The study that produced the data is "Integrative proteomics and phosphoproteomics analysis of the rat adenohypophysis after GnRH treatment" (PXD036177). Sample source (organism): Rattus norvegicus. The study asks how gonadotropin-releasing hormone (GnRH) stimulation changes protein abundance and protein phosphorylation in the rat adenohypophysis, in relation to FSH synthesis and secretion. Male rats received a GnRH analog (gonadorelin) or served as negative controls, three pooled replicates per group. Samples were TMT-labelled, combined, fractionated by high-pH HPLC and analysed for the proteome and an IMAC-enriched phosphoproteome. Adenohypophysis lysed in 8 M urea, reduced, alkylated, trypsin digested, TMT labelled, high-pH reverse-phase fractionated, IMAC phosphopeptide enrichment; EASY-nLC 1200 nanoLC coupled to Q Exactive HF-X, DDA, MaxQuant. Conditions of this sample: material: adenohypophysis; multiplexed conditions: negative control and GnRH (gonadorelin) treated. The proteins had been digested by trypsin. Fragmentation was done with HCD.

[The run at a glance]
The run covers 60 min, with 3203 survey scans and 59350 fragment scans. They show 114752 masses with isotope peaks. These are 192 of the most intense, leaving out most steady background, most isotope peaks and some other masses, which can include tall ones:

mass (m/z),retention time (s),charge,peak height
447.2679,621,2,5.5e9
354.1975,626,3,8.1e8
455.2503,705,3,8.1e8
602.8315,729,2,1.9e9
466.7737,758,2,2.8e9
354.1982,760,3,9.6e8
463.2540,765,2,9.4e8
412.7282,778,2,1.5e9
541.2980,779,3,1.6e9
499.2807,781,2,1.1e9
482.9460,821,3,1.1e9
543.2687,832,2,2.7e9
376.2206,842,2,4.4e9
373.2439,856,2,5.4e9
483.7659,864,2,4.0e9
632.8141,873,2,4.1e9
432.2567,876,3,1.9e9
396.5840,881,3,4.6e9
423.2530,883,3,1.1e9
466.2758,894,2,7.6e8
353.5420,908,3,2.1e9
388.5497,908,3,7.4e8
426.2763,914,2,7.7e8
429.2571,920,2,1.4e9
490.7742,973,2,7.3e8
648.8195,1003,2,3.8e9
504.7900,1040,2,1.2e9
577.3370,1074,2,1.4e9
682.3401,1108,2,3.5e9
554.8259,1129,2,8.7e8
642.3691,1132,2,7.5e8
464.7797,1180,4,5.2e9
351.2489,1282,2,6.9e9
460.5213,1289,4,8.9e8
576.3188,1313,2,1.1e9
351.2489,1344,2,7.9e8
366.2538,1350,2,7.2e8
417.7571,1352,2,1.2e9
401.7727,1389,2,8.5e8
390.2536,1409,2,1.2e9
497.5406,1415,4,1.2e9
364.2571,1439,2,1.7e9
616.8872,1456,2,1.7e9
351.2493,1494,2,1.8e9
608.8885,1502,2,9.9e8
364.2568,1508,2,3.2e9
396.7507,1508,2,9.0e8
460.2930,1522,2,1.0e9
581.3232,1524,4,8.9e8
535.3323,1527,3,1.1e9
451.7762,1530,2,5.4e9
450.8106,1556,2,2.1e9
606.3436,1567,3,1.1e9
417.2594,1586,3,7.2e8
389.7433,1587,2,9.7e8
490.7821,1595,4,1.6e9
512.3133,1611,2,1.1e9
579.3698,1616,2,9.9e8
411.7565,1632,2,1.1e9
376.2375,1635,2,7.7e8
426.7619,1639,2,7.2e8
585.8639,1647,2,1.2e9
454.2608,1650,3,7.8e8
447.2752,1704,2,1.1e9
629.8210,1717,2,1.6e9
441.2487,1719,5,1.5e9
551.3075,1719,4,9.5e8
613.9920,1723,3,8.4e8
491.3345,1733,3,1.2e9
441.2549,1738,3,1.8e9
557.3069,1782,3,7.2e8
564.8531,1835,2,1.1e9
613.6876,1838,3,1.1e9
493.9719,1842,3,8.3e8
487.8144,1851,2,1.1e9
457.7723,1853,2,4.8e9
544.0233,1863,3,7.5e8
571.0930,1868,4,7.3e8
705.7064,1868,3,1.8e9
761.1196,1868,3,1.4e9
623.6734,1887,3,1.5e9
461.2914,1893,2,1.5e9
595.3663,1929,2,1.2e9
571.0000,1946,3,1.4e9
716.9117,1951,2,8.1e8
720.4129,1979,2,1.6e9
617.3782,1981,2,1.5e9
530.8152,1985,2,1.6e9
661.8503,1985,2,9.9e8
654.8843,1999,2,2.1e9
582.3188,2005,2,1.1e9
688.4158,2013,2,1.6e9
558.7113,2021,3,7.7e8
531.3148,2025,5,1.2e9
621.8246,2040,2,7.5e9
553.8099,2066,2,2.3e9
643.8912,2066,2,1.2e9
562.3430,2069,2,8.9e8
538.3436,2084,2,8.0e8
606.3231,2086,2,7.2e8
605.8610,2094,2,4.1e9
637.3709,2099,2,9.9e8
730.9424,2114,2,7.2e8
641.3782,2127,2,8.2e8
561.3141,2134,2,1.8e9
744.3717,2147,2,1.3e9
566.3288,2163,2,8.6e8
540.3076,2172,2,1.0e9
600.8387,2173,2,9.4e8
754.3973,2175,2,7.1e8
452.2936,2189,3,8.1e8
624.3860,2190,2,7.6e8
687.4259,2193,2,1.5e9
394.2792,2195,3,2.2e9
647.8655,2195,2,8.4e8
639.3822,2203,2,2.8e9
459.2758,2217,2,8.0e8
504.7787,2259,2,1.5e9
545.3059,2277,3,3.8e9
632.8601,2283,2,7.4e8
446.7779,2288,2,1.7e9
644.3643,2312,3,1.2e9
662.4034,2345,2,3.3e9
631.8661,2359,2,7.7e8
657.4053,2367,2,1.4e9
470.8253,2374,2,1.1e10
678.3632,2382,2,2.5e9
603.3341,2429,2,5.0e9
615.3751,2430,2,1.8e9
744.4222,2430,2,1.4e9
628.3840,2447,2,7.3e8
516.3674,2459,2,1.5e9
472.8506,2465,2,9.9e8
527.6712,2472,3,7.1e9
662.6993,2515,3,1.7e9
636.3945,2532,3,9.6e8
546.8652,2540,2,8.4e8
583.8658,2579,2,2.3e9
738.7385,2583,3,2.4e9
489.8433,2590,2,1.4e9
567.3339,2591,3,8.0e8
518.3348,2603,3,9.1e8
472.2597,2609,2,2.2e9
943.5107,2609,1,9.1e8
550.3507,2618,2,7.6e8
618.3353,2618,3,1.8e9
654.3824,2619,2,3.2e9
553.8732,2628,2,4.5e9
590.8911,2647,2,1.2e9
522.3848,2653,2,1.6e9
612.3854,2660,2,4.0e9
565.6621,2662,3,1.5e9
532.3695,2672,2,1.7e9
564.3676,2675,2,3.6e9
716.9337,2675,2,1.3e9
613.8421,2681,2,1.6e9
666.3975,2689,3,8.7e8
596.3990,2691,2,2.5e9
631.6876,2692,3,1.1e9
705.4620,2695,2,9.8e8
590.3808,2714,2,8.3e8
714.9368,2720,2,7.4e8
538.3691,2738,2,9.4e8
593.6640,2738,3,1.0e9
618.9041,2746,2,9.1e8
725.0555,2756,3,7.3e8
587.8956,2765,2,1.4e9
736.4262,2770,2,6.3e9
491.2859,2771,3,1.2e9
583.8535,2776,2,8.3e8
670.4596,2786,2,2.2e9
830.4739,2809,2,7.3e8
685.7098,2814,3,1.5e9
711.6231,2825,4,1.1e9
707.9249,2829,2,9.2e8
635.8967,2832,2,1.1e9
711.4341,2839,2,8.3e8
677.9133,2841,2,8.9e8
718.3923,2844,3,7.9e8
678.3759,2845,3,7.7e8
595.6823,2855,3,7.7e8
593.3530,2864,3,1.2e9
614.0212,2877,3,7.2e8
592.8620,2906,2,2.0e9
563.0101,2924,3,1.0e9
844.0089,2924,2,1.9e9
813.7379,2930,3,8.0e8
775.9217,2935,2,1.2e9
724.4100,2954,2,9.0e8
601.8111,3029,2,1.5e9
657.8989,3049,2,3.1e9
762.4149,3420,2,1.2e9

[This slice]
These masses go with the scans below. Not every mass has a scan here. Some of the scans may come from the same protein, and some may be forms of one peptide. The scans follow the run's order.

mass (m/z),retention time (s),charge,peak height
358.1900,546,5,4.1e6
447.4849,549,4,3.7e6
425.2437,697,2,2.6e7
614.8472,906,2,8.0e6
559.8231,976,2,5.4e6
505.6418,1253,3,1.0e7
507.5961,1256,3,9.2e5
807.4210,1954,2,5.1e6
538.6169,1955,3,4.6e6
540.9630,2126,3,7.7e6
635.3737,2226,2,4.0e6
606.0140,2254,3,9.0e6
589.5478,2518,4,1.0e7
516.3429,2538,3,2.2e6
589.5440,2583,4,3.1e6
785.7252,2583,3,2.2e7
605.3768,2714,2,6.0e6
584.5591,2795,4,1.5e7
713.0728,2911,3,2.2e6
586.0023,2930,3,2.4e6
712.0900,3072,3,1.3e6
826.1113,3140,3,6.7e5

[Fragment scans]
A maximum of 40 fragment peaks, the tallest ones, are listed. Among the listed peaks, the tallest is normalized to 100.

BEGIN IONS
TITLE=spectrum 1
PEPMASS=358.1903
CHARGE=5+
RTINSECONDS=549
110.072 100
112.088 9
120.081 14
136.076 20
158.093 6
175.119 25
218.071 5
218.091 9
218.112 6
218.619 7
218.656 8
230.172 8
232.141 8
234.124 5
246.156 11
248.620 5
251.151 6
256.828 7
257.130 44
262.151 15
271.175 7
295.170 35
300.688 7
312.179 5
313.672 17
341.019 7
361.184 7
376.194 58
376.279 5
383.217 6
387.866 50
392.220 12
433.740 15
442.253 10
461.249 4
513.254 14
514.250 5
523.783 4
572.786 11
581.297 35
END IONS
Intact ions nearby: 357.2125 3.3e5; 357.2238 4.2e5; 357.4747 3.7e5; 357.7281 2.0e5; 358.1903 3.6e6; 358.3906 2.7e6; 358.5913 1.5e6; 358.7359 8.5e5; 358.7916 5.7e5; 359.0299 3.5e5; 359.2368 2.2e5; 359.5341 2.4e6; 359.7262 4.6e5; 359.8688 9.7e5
What each peak is:
110.07 → Imm-H
112.09 → Imm-R-NH3
136.08 → Imm-Y
158.09 → y1-NH3
175.12 → y1
230.17 → tag ion
248.62 → y4-NH3++
251.15 → int IH
256.83 → b4+++
257.13 → y4++
262.15 → y2
295.17 → b5+++
313.67 → y5++
376.19 → y3
387.87 → b7+++
433.74 → b5-NH3++
442.25 → b5++
513.25 → y4
523.78 → b6++
572.79 → b7-NH3++
581.30 → b7++
Interpretation: [+229.1629]-RRPEDYDIHNSR
Conf.: secure
Source protein: YTH domain-containing protein 1 (Ythdc1, Q9QY02)

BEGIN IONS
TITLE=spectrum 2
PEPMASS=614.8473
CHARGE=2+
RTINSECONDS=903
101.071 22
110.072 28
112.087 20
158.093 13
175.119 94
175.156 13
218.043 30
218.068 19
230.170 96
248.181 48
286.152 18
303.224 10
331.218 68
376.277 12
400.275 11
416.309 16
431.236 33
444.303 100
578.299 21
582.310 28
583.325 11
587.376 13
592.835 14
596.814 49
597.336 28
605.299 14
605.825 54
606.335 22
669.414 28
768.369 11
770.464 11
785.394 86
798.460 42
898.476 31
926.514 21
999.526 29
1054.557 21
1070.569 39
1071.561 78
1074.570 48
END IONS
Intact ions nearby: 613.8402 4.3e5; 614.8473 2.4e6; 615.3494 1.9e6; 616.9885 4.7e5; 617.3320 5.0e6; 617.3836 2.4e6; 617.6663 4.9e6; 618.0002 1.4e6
What each peak is:
101.07 → Imm-Q
112.09 → Imm-R-NH3
158.09 → y1-NH3
175.12 → y1
230.17 → tag ion
286.15 → y2-NH3
303.22 → a1
331.22 → b1
416.31 → a2
431.24 → y3
444.30 → b2
606.34 → p-NH3++
669.41 → b4
768.37 → y6-NH3
770.46 → a5
785.39 → y6
798.46 → b5
898.48 → y7
926.51 → b6
Interpretation: [+229.1629]-TLPQEQQR
Conf.: secure
Source protein: Cingulin (Cgn, A0ABK0LBY8)

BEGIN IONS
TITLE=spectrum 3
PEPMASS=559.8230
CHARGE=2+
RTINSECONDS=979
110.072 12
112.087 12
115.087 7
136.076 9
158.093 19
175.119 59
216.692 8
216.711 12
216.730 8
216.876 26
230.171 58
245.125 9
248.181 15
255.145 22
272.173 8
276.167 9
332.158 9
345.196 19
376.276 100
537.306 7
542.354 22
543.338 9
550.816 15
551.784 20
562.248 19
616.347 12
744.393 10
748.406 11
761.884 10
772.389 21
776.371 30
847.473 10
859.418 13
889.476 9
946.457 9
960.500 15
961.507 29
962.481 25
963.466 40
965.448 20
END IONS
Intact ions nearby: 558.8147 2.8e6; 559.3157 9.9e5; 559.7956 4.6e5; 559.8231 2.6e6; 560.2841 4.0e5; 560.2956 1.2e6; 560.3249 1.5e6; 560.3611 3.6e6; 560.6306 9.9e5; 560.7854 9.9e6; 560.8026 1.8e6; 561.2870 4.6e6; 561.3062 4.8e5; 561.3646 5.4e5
What each peak is:
112.09 → Imm-R-NH3
158.09 → y1-NH3
175.12 → y1
230.17 → tag ion
255.15 → y2-NH3
272.17 → y2
550.82 → p-H2O++
748.41 → b6
847.47 → b7
Interpretation: [+229.1629]-SSAVSSVPR
Conf.: favoured
Source protein: SEC24 homolog B, COPII coat complex component (Sec24b, A0ABK0LR69), if the peptide is right

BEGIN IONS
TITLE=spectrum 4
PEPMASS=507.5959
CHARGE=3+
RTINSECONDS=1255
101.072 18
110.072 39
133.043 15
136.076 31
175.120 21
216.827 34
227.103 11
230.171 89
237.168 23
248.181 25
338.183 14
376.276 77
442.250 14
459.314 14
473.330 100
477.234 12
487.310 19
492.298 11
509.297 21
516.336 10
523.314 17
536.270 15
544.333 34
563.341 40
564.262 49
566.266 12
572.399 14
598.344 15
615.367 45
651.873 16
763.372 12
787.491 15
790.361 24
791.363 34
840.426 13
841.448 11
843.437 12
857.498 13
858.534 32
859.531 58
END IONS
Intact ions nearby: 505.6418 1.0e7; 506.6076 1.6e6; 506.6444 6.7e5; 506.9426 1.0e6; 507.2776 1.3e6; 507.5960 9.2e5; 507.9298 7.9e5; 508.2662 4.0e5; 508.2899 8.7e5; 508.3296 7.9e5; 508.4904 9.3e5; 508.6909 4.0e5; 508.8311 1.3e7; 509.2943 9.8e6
What each peak is:
101.07 → Imm-Q
133.04 → Imm-C(cam)
136.08 → Imm-Y
230.17 → tag ion
376.28 → y1
459.31 → y2-CH4SO
492.30 → b2
523.31 → y2
563.34 → b3
Interpretation: [+229.1629]-VYAM[+15.9949]C[+57.0215]QM[+15.9949]K[+229.1629]
Conf.: secure
Source protein: SEC24 homolog B, COPII coat complex component (Sec24b, A0ABK0LR69)

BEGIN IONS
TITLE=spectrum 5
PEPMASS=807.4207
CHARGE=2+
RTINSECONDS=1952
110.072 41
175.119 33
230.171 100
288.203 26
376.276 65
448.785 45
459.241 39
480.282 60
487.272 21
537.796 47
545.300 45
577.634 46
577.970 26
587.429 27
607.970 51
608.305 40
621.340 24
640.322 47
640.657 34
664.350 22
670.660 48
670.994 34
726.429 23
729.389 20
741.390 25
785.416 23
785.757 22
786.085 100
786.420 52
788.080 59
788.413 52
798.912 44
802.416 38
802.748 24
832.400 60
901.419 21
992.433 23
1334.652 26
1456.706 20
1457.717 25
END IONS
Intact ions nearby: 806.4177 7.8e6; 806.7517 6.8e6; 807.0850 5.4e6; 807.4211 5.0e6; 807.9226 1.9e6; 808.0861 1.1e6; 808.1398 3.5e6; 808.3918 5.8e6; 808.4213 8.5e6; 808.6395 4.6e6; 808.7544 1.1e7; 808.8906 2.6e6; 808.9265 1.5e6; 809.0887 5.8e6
What each peak is:
230.17 → tag ion
376.28 → y1
459.24 → b2
798.91 → p-NH3++
Interpretation: [+229.1629]-NDFFQNQDK[+229.1629]
Conf.: probable
Source protein: Cytosolic endo-beta-N-acetylglucosaminidase (Engase, A6HL61)

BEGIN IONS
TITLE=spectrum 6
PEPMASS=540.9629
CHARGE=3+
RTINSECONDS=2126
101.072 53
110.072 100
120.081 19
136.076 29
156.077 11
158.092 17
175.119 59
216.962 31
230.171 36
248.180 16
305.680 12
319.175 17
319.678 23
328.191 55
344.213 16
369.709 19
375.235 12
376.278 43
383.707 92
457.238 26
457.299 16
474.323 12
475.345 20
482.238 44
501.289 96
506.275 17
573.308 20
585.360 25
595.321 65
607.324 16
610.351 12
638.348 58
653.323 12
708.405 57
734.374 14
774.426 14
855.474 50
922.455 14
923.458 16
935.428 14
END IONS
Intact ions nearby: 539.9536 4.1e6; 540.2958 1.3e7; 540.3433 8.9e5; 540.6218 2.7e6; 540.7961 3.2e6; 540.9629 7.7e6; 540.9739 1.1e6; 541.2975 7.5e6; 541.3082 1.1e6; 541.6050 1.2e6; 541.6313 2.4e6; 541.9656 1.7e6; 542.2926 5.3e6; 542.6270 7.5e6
What each peak is:
101.07 → Imm-Q
110.07 → Imm-H
120.08 → Imm-F
136.08 → Imm-Y
158.09 → y1-NH3
175.12 → y1
230.17 → tag ion
319.18 → y3
319.68 → b4++
383.71 → b5++
457.24 → b6++
482.24 → y4
501.29 → b3
595.32 → y5
610.35 → a4
638.35 → b4
708.41 → y6
855.47 → y7
Interpretation: [+229.1629]-VGDHQFLLYSGR
Conf.: secure
Source protein: RIKEN cDNA 2510039O18 gene like (2510039O18Rikl, A0A8I5ZM35)

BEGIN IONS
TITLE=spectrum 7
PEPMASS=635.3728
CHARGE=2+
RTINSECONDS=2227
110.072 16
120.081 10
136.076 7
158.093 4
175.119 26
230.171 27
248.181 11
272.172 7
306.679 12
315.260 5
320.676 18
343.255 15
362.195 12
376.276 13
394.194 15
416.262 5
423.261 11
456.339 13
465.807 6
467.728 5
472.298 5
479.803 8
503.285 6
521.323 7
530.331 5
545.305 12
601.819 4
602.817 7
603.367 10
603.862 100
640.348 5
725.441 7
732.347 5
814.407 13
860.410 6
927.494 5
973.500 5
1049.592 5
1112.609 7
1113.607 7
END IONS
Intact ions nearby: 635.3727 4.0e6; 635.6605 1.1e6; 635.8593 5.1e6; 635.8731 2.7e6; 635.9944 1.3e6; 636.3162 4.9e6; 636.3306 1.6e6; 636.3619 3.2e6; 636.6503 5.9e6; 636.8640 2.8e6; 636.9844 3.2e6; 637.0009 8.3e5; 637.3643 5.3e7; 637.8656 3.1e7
What each peak is:
158.09 → y1-NH3
175.12 → y1
230.17 → tag ion
315.26 → a1
343.26 → b1
416.26 → y4
456.34 → b2
545.31 → y5
725.44 → b5
814.41 → y8
927.49 → y9
Interpretation: [+229.1629]-LLPGDEGALR
Conf.: secure
Source protein: Ectopic P-granules 5 autophagy tethering factor (Epg5, A0A0G2JZ84)

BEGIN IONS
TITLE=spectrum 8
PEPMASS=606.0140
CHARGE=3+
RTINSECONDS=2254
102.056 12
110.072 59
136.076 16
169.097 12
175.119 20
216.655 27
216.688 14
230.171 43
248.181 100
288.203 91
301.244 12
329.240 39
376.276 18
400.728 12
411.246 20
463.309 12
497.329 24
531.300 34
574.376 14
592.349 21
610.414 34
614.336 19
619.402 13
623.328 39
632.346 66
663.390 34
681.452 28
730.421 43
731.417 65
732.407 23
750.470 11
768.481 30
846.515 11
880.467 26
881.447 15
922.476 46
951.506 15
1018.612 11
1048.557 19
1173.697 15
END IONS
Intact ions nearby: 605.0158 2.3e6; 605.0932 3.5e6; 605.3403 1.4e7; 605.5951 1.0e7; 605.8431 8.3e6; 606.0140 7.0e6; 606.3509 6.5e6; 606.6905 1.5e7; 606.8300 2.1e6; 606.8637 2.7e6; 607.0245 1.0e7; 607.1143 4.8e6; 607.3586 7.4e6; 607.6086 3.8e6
What each peak is:
110.07 → Imm-H
175.12 → y1
230.17 → tag ion
301.24 → a1
329.24 → b1
411.25 → y3
497.33 → b3
610.41 → b4
623.33 → y5
681.45 → b5
750.47 → b6-H2O
768.48 → b6
880.47 → y8
951.51 → y9
1048.56 → y10
Interpretation: [+229.1629]-VPALASPAGSLPDHVR
Conf.: secure
Source protein: DNA (cytosine-5)-methyltransferase 1 (Dnmt1, Q9Z330)
Likely co-fragmented peptide: [+229.1629]-YLILNATHAESK[+229.1629] (3+, m/z 606.69): y1 376.28, y2 463.31, y3 592.35, b3 619.40, y4 663.39, b7 1018.61

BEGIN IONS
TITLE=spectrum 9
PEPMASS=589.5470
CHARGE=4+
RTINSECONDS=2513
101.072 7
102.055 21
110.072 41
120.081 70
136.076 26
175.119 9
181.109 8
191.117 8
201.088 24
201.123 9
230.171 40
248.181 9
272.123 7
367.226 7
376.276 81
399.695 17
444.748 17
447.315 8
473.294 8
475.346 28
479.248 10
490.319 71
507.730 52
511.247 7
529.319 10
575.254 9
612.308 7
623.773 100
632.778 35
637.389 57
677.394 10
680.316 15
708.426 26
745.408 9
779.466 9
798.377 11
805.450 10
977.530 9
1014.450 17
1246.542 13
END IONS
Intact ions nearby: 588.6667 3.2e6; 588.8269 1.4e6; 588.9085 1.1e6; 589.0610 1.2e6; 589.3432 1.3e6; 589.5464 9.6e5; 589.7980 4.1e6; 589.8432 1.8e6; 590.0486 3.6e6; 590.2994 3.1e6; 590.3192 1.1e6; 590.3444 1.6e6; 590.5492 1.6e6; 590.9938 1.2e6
What each peak is:
101.07 → Imm-Q
102.06 → Imm-E
110.07 → Imm-H
120.08 → Imm-F
230.17 → tag ion
367.23 → b1
376.28 → y1
473.29 → y6++
475.35 → y2
Interpretation: [+229.1629]-HMSEFM[+15.9949]QC[+57.0215]NLDELVK[+229.1629]
Conf.: uncertain
Other candidates: [+229.1629]-HM[+15.9949]SEFMQC[+57.0215]NLDELVK[+229.1629], uncertain
These differ only in where the modification sits.
Source protein: Proteasome subunit alpha type-1 (Psma1, P18420)

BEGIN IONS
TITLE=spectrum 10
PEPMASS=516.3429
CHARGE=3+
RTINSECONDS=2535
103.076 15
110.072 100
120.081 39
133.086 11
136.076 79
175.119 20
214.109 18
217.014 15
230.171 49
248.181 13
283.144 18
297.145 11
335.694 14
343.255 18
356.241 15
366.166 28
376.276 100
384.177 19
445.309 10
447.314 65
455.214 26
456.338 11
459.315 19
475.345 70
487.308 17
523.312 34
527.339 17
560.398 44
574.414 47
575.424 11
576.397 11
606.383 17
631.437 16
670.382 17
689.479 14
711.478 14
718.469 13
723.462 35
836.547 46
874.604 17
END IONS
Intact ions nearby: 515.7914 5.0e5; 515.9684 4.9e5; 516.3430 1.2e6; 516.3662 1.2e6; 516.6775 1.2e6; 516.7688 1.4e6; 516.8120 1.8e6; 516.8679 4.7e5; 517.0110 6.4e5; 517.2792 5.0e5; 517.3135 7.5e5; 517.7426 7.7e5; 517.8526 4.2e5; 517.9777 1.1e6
What each peak is:
110.07 → Imm-H
230.17 → tag ion
356.24 → y4++
376.28 → y1
475.35 → y2
487.31 → b7++
527.34 → b3
574.41 → y3
606.38 → b4-H2O
711.48 → y4
723.46 → b5
836.55 → b6
Interpretation: [+229.1629]-PLSPVLHVVK[+229.1629]
Conf.: secure
Source protein: SEC24 homolog B, COPII coat complex component (Sec24b, A0ABK0LR69)

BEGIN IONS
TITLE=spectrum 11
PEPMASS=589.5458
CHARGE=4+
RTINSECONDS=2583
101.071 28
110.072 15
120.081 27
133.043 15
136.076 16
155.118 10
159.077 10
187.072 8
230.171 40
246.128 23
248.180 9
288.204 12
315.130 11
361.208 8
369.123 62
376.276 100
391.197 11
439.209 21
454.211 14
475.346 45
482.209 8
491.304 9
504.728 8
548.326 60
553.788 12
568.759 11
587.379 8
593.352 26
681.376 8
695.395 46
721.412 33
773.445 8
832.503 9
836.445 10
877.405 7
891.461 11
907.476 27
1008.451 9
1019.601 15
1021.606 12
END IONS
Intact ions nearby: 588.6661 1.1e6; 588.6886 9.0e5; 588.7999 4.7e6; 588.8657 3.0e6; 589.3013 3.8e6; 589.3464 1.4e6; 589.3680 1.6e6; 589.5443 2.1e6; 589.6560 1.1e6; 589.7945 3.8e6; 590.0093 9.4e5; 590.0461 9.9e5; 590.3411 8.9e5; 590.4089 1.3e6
What each peak is:
101.07 → Imm-Q
110.07 → Imm-H
120.08 → Imm-F
133.04 → Imm-C(cam)
230.17 → tag ion
376.28 → y1
439.21 → b5++
475.35 → y2
504.73 → b6++
568.76 → b7++
832.50 → y5
877.41 → b5
1008.45 → b6
Interpretation: [+229.1629]-HM[+15.9949]SEFMQC[+57.0215]NLDELVK[+229.1629]
Conf.: probable
Source protein: Proteasome subunit alpha type-1 (Psma1, P18420)

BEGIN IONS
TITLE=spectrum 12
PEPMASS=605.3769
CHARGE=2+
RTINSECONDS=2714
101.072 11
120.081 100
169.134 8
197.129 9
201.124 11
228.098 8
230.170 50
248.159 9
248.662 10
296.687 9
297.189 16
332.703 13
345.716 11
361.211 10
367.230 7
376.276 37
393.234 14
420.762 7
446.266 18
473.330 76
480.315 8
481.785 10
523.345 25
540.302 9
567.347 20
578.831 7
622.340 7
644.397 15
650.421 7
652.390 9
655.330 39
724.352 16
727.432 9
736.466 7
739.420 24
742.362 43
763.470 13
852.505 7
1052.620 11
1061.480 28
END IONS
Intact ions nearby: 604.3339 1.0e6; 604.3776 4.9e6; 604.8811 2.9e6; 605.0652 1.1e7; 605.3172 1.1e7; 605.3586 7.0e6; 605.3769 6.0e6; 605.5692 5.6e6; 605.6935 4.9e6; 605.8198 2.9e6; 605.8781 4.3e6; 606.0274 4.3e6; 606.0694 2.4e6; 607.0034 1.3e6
What each peak is:
120.08 → Imm-F
230.17 → tag ion
361.21 → b1
376.28 → y1
523.35 → y2
736.47 → y5
Interpretation: [+229.1629]-MLGGVFK[+229.1629]
Conf.: probable
Source protein: YTH domain-containing protein 1 (Ythdc1, Q9QY02)

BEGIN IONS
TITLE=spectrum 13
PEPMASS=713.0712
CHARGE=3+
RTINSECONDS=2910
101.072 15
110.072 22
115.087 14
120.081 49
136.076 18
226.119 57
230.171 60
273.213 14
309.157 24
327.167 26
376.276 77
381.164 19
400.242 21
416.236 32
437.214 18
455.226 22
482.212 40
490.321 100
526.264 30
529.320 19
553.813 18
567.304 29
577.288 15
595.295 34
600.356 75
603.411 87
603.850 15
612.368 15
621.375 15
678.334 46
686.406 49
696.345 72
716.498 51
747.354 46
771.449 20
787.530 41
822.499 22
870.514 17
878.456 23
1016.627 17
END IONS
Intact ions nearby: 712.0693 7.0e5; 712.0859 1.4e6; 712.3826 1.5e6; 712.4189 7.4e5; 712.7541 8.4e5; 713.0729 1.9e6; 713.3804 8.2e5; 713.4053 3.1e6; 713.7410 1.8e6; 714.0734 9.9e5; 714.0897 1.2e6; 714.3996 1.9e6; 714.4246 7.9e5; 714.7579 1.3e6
What each peak is:
101.07 → Imm-Q
226.12 → int PQ
230.17 → tag ion
309.16 → int PQT-H2O
327.17 → int PQT
376.28 → y1
381.16 → b1
455.23 → int PQTQ
482.21 → b2
490.32 → y2
526.26 → int PQTQA
567.30 → a3
577.29 → b3-H2O
595.30 → b3
603.41 → y3
612.37 → y9-H2O++
621.38 → y9++
678.33 → b4-H2O
696.35 → b4
716.50 → y4
787.53 → y5
870.51 → y14-NH3++
878.46 → b6-H2O
1016.63 → y7
Interpretation: [+229.1629]-C[+47.9847]TLTSIPQTQALLNK[+229.1629]
Conf.: probable
Source protein: SEC24 homolog B, COPII coat complex component (Sec24b, A0ABK0LR69)

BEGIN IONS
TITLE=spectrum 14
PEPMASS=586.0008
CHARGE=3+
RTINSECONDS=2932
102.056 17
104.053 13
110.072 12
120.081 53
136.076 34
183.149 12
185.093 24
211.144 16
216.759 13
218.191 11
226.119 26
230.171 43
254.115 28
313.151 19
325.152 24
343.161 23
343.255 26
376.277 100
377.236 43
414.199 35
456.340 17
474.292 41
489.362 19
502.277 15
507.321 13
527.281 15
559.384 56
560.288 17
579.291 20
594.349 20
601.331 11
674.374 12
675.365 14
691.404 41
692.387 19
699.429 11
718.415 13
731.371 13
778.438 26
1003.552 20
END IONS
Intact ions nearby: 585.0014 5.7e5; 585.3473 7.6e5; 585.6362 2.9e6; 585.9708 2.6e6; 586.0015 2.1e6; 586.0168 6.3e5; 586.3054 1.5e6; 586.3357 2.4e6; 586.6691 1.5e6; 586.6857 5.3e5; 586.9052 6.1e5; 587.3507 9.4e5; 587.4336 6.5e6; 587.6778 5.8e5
What each peak is:
104.05 → Imm-M
183.15 → int LP-CO
185.09 → b2
211.14 → int LP
226.12 → int PQ
230.17 → tag ion
254.12 → b3-H2O
313.15 → int PQS
325.15 → b4-H2O
343.16 → b4
376.28 → y1
414.20 → b5
502.28 → y7++
507.32 → y2
527.28 → b6
594.35 → y3
674.37 → y4-NH3
691.40 → y4
778.44 → y5
1003.55 → y7
Interpretation: [+42.0106]-AASAALILPQSPSMK[+229.1629]
Conf.: secure
Source protein: COMM domain containing 10 (Commd10, Q68FS9)

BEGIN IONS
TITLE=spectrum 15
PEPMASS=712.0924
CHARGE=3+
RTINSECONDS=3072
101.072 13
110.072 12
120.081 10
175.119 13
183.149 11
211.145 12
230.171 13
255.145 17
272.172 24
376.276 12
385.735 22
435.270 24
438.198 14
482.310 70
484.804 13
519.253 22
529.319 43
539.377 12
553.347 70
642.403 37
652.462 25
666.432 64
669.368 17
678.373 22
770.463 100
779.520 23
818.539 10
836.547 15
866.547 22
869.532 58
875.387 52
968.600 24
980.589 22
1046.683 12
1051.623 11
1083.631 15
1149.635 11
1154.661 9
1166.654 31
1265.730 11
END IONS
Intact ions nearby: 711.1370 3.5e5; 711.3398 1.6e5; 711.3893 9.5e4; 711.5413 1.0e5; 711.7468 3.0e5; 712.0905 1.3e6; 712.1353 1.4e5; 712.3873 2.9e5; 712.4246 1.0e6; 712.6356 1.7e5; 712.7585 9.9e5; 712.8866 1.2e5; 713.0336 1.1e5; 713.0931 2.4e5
What each peak is:
101.07 → Imm-Q
175.12 → y1
183.15 → int PL-CO
211.15 → int PL
230.17 → tag ion
255.15 → y2-NH3
272.17 → y2
482.31 → y4
529.32 → b3
553.35 → y5
642.40 → b4
666.43 → y6
770.46 → b5
779.52 → y7
866.55 → y8
869.53 → b6
968.60 → b7
980.59 → y9
1051.62 → y10
1083.63 → b8
1149.64 → y11-NH3
1154.66 → b9
1166.65 → y11
1265.73 → y12
Interpretation: [+229.1629]-LGEIQVVDANSLLAPLPR
Conf.: probable
Source protein: Cytosolic endo-beta-N-acetylglucosaminidase (Engase, A6HL61)

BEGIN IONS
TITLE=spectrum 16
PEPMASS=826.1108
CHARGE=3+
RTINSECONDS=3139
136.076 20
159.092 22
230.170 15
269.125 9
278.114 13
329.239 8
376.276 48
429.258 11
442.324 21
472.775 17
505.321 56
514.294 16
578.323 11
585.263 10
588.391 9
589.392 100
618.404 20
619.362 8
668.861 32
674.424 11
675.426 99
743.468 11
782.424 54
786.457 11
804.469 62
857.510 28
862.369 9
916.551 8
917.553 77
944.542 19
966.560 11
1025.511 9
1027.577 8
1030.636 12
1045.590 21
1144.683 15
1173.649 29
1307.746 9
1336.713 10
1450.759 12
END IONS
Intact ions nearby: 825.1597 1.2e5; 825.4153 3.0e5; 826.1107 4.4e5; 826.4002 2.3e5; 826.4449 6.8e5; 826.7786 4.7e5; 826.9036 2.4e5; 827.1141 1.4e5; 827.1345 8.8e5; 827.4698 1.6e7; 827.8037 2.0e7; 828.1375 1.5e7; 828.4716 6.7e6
What each peak is:
159.09 → Imm-W
230.17 → tag ion
376.28 → y1
505.32 → y2
619.36 → y4
966.56 → b7
1025.51 → y8
Interpretation: [+229.1629]-NLGPINQWWISGFDGGEK[+229.1629]
Conf.: probable
Source protein: DNA (cytosine-5)-methyltransferase 1 (Dnmt1, Q9Z330)

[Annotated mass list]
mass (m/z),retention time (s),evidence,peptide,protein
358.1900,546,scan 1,[+229.1629]-RRPEDYDIHNSR,Ythdc1
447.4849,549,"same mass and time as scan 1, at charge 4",[+229.1629]-RRPEDYDIHNSR,Ythdc1
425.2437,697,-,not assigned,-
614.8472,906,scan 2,[+229.1629]-TLPQEQQR,Cgn
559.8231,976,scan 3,[+229.1629]-SSAVSSVPR (uncertain),"Sec24b, if the peptide is right"
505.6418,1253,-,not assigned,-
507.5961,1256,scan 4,[+229.1629]-VYAM[+15.9949]C[+57.0215]QM[+15.9949]K[+229.1629],Sec24b
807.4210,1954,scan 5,[+229.1629]-NDFFQNQDK[+229.1629],Engase
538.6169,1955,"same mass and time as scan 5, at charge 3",[+229.1629]-NDFFQNQDK[+229.1629],Engase
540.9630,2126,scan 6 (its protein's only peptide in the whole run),[+229.1629]-VGDHQFLLYSGR,RIKEN cDNA 2510039O18 gene like (A0A8I5ZM35) (rests on one peptide)
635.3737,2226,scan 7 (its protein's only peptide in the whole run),[+229.1629]-LLPGDEGALR,Epg5 (rests on one peptide)
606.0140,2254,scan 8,[+229.1629]-VPALASPAGSLPDHVR,Dnmt1
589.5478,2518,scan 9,[+229.1629]-HMSEFM[+15.9949]QC[+57.0215]NLDELVK[+229.1629] (site uncertain),Psma1
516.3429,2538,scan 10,[+229.1629]-PLSPVLHVVK[+229.1629],Sec24b
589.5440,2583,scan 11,[+229.1629]-HM[+15.9949]SEFMQC[+57.0215]NLDELVK[+229.1629],Psma1
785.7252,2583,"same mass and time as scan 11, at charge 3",[+229.1629]-HM[+15.9949]SEFMQC[+57.0215]NLDELVK[+229.1629],Psma1
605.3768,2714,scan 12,[+229.1629]-MLGGVFK[+229.1629],Ythdc1
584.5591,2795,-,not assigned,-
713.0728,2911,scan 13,[+229.1629]-C[+47.9847]TLTSIPQTQALLNK[+229.1629],Sec24b
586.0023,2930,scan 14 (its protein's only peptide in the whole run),[+42.0106]-AASAALILPQSPSMK[+229.1629],Commd10 (rests on one peptide)
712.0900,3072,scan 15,[+229.1629]-LGEIQVVDANSLLAPLPR,Engase
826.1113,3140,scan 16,[+229.1629]-NLGPINQWWISGFDGGEK[+229.1629],Dnmt1

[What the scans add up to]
- Scans 1 and 12: 2 peptides of YTH domain-containing protein 1 (Ythdc1, Q9QY02). These scans cover residues 441-447 and 538-549 of its 738 residues.
- Scans 4, 10 and 13: 3 peptides of SEC24 homolog B, COPII coat complex component (Sec24b, A0ABK0LR69). These scans cover residues 578-592, 1115-1122 and 1238-1247 of its 1284 residues. Scan 3 may belong here too.
- Scans 5 and 15: 2 peptides of Cytosolic endo-beta-N-acetylglucosaminidase (Engase, A6HL61). These scans cover residues 363-371 and 590-607 of its 732 residues.
- Scans 8 and 16: 2 peptides of DNA (cytosine-5)-methyltransferase 1 (Dnmt1, Q9Z330). These scans cover residues 10-25 and 463-480 of its 1622 residues.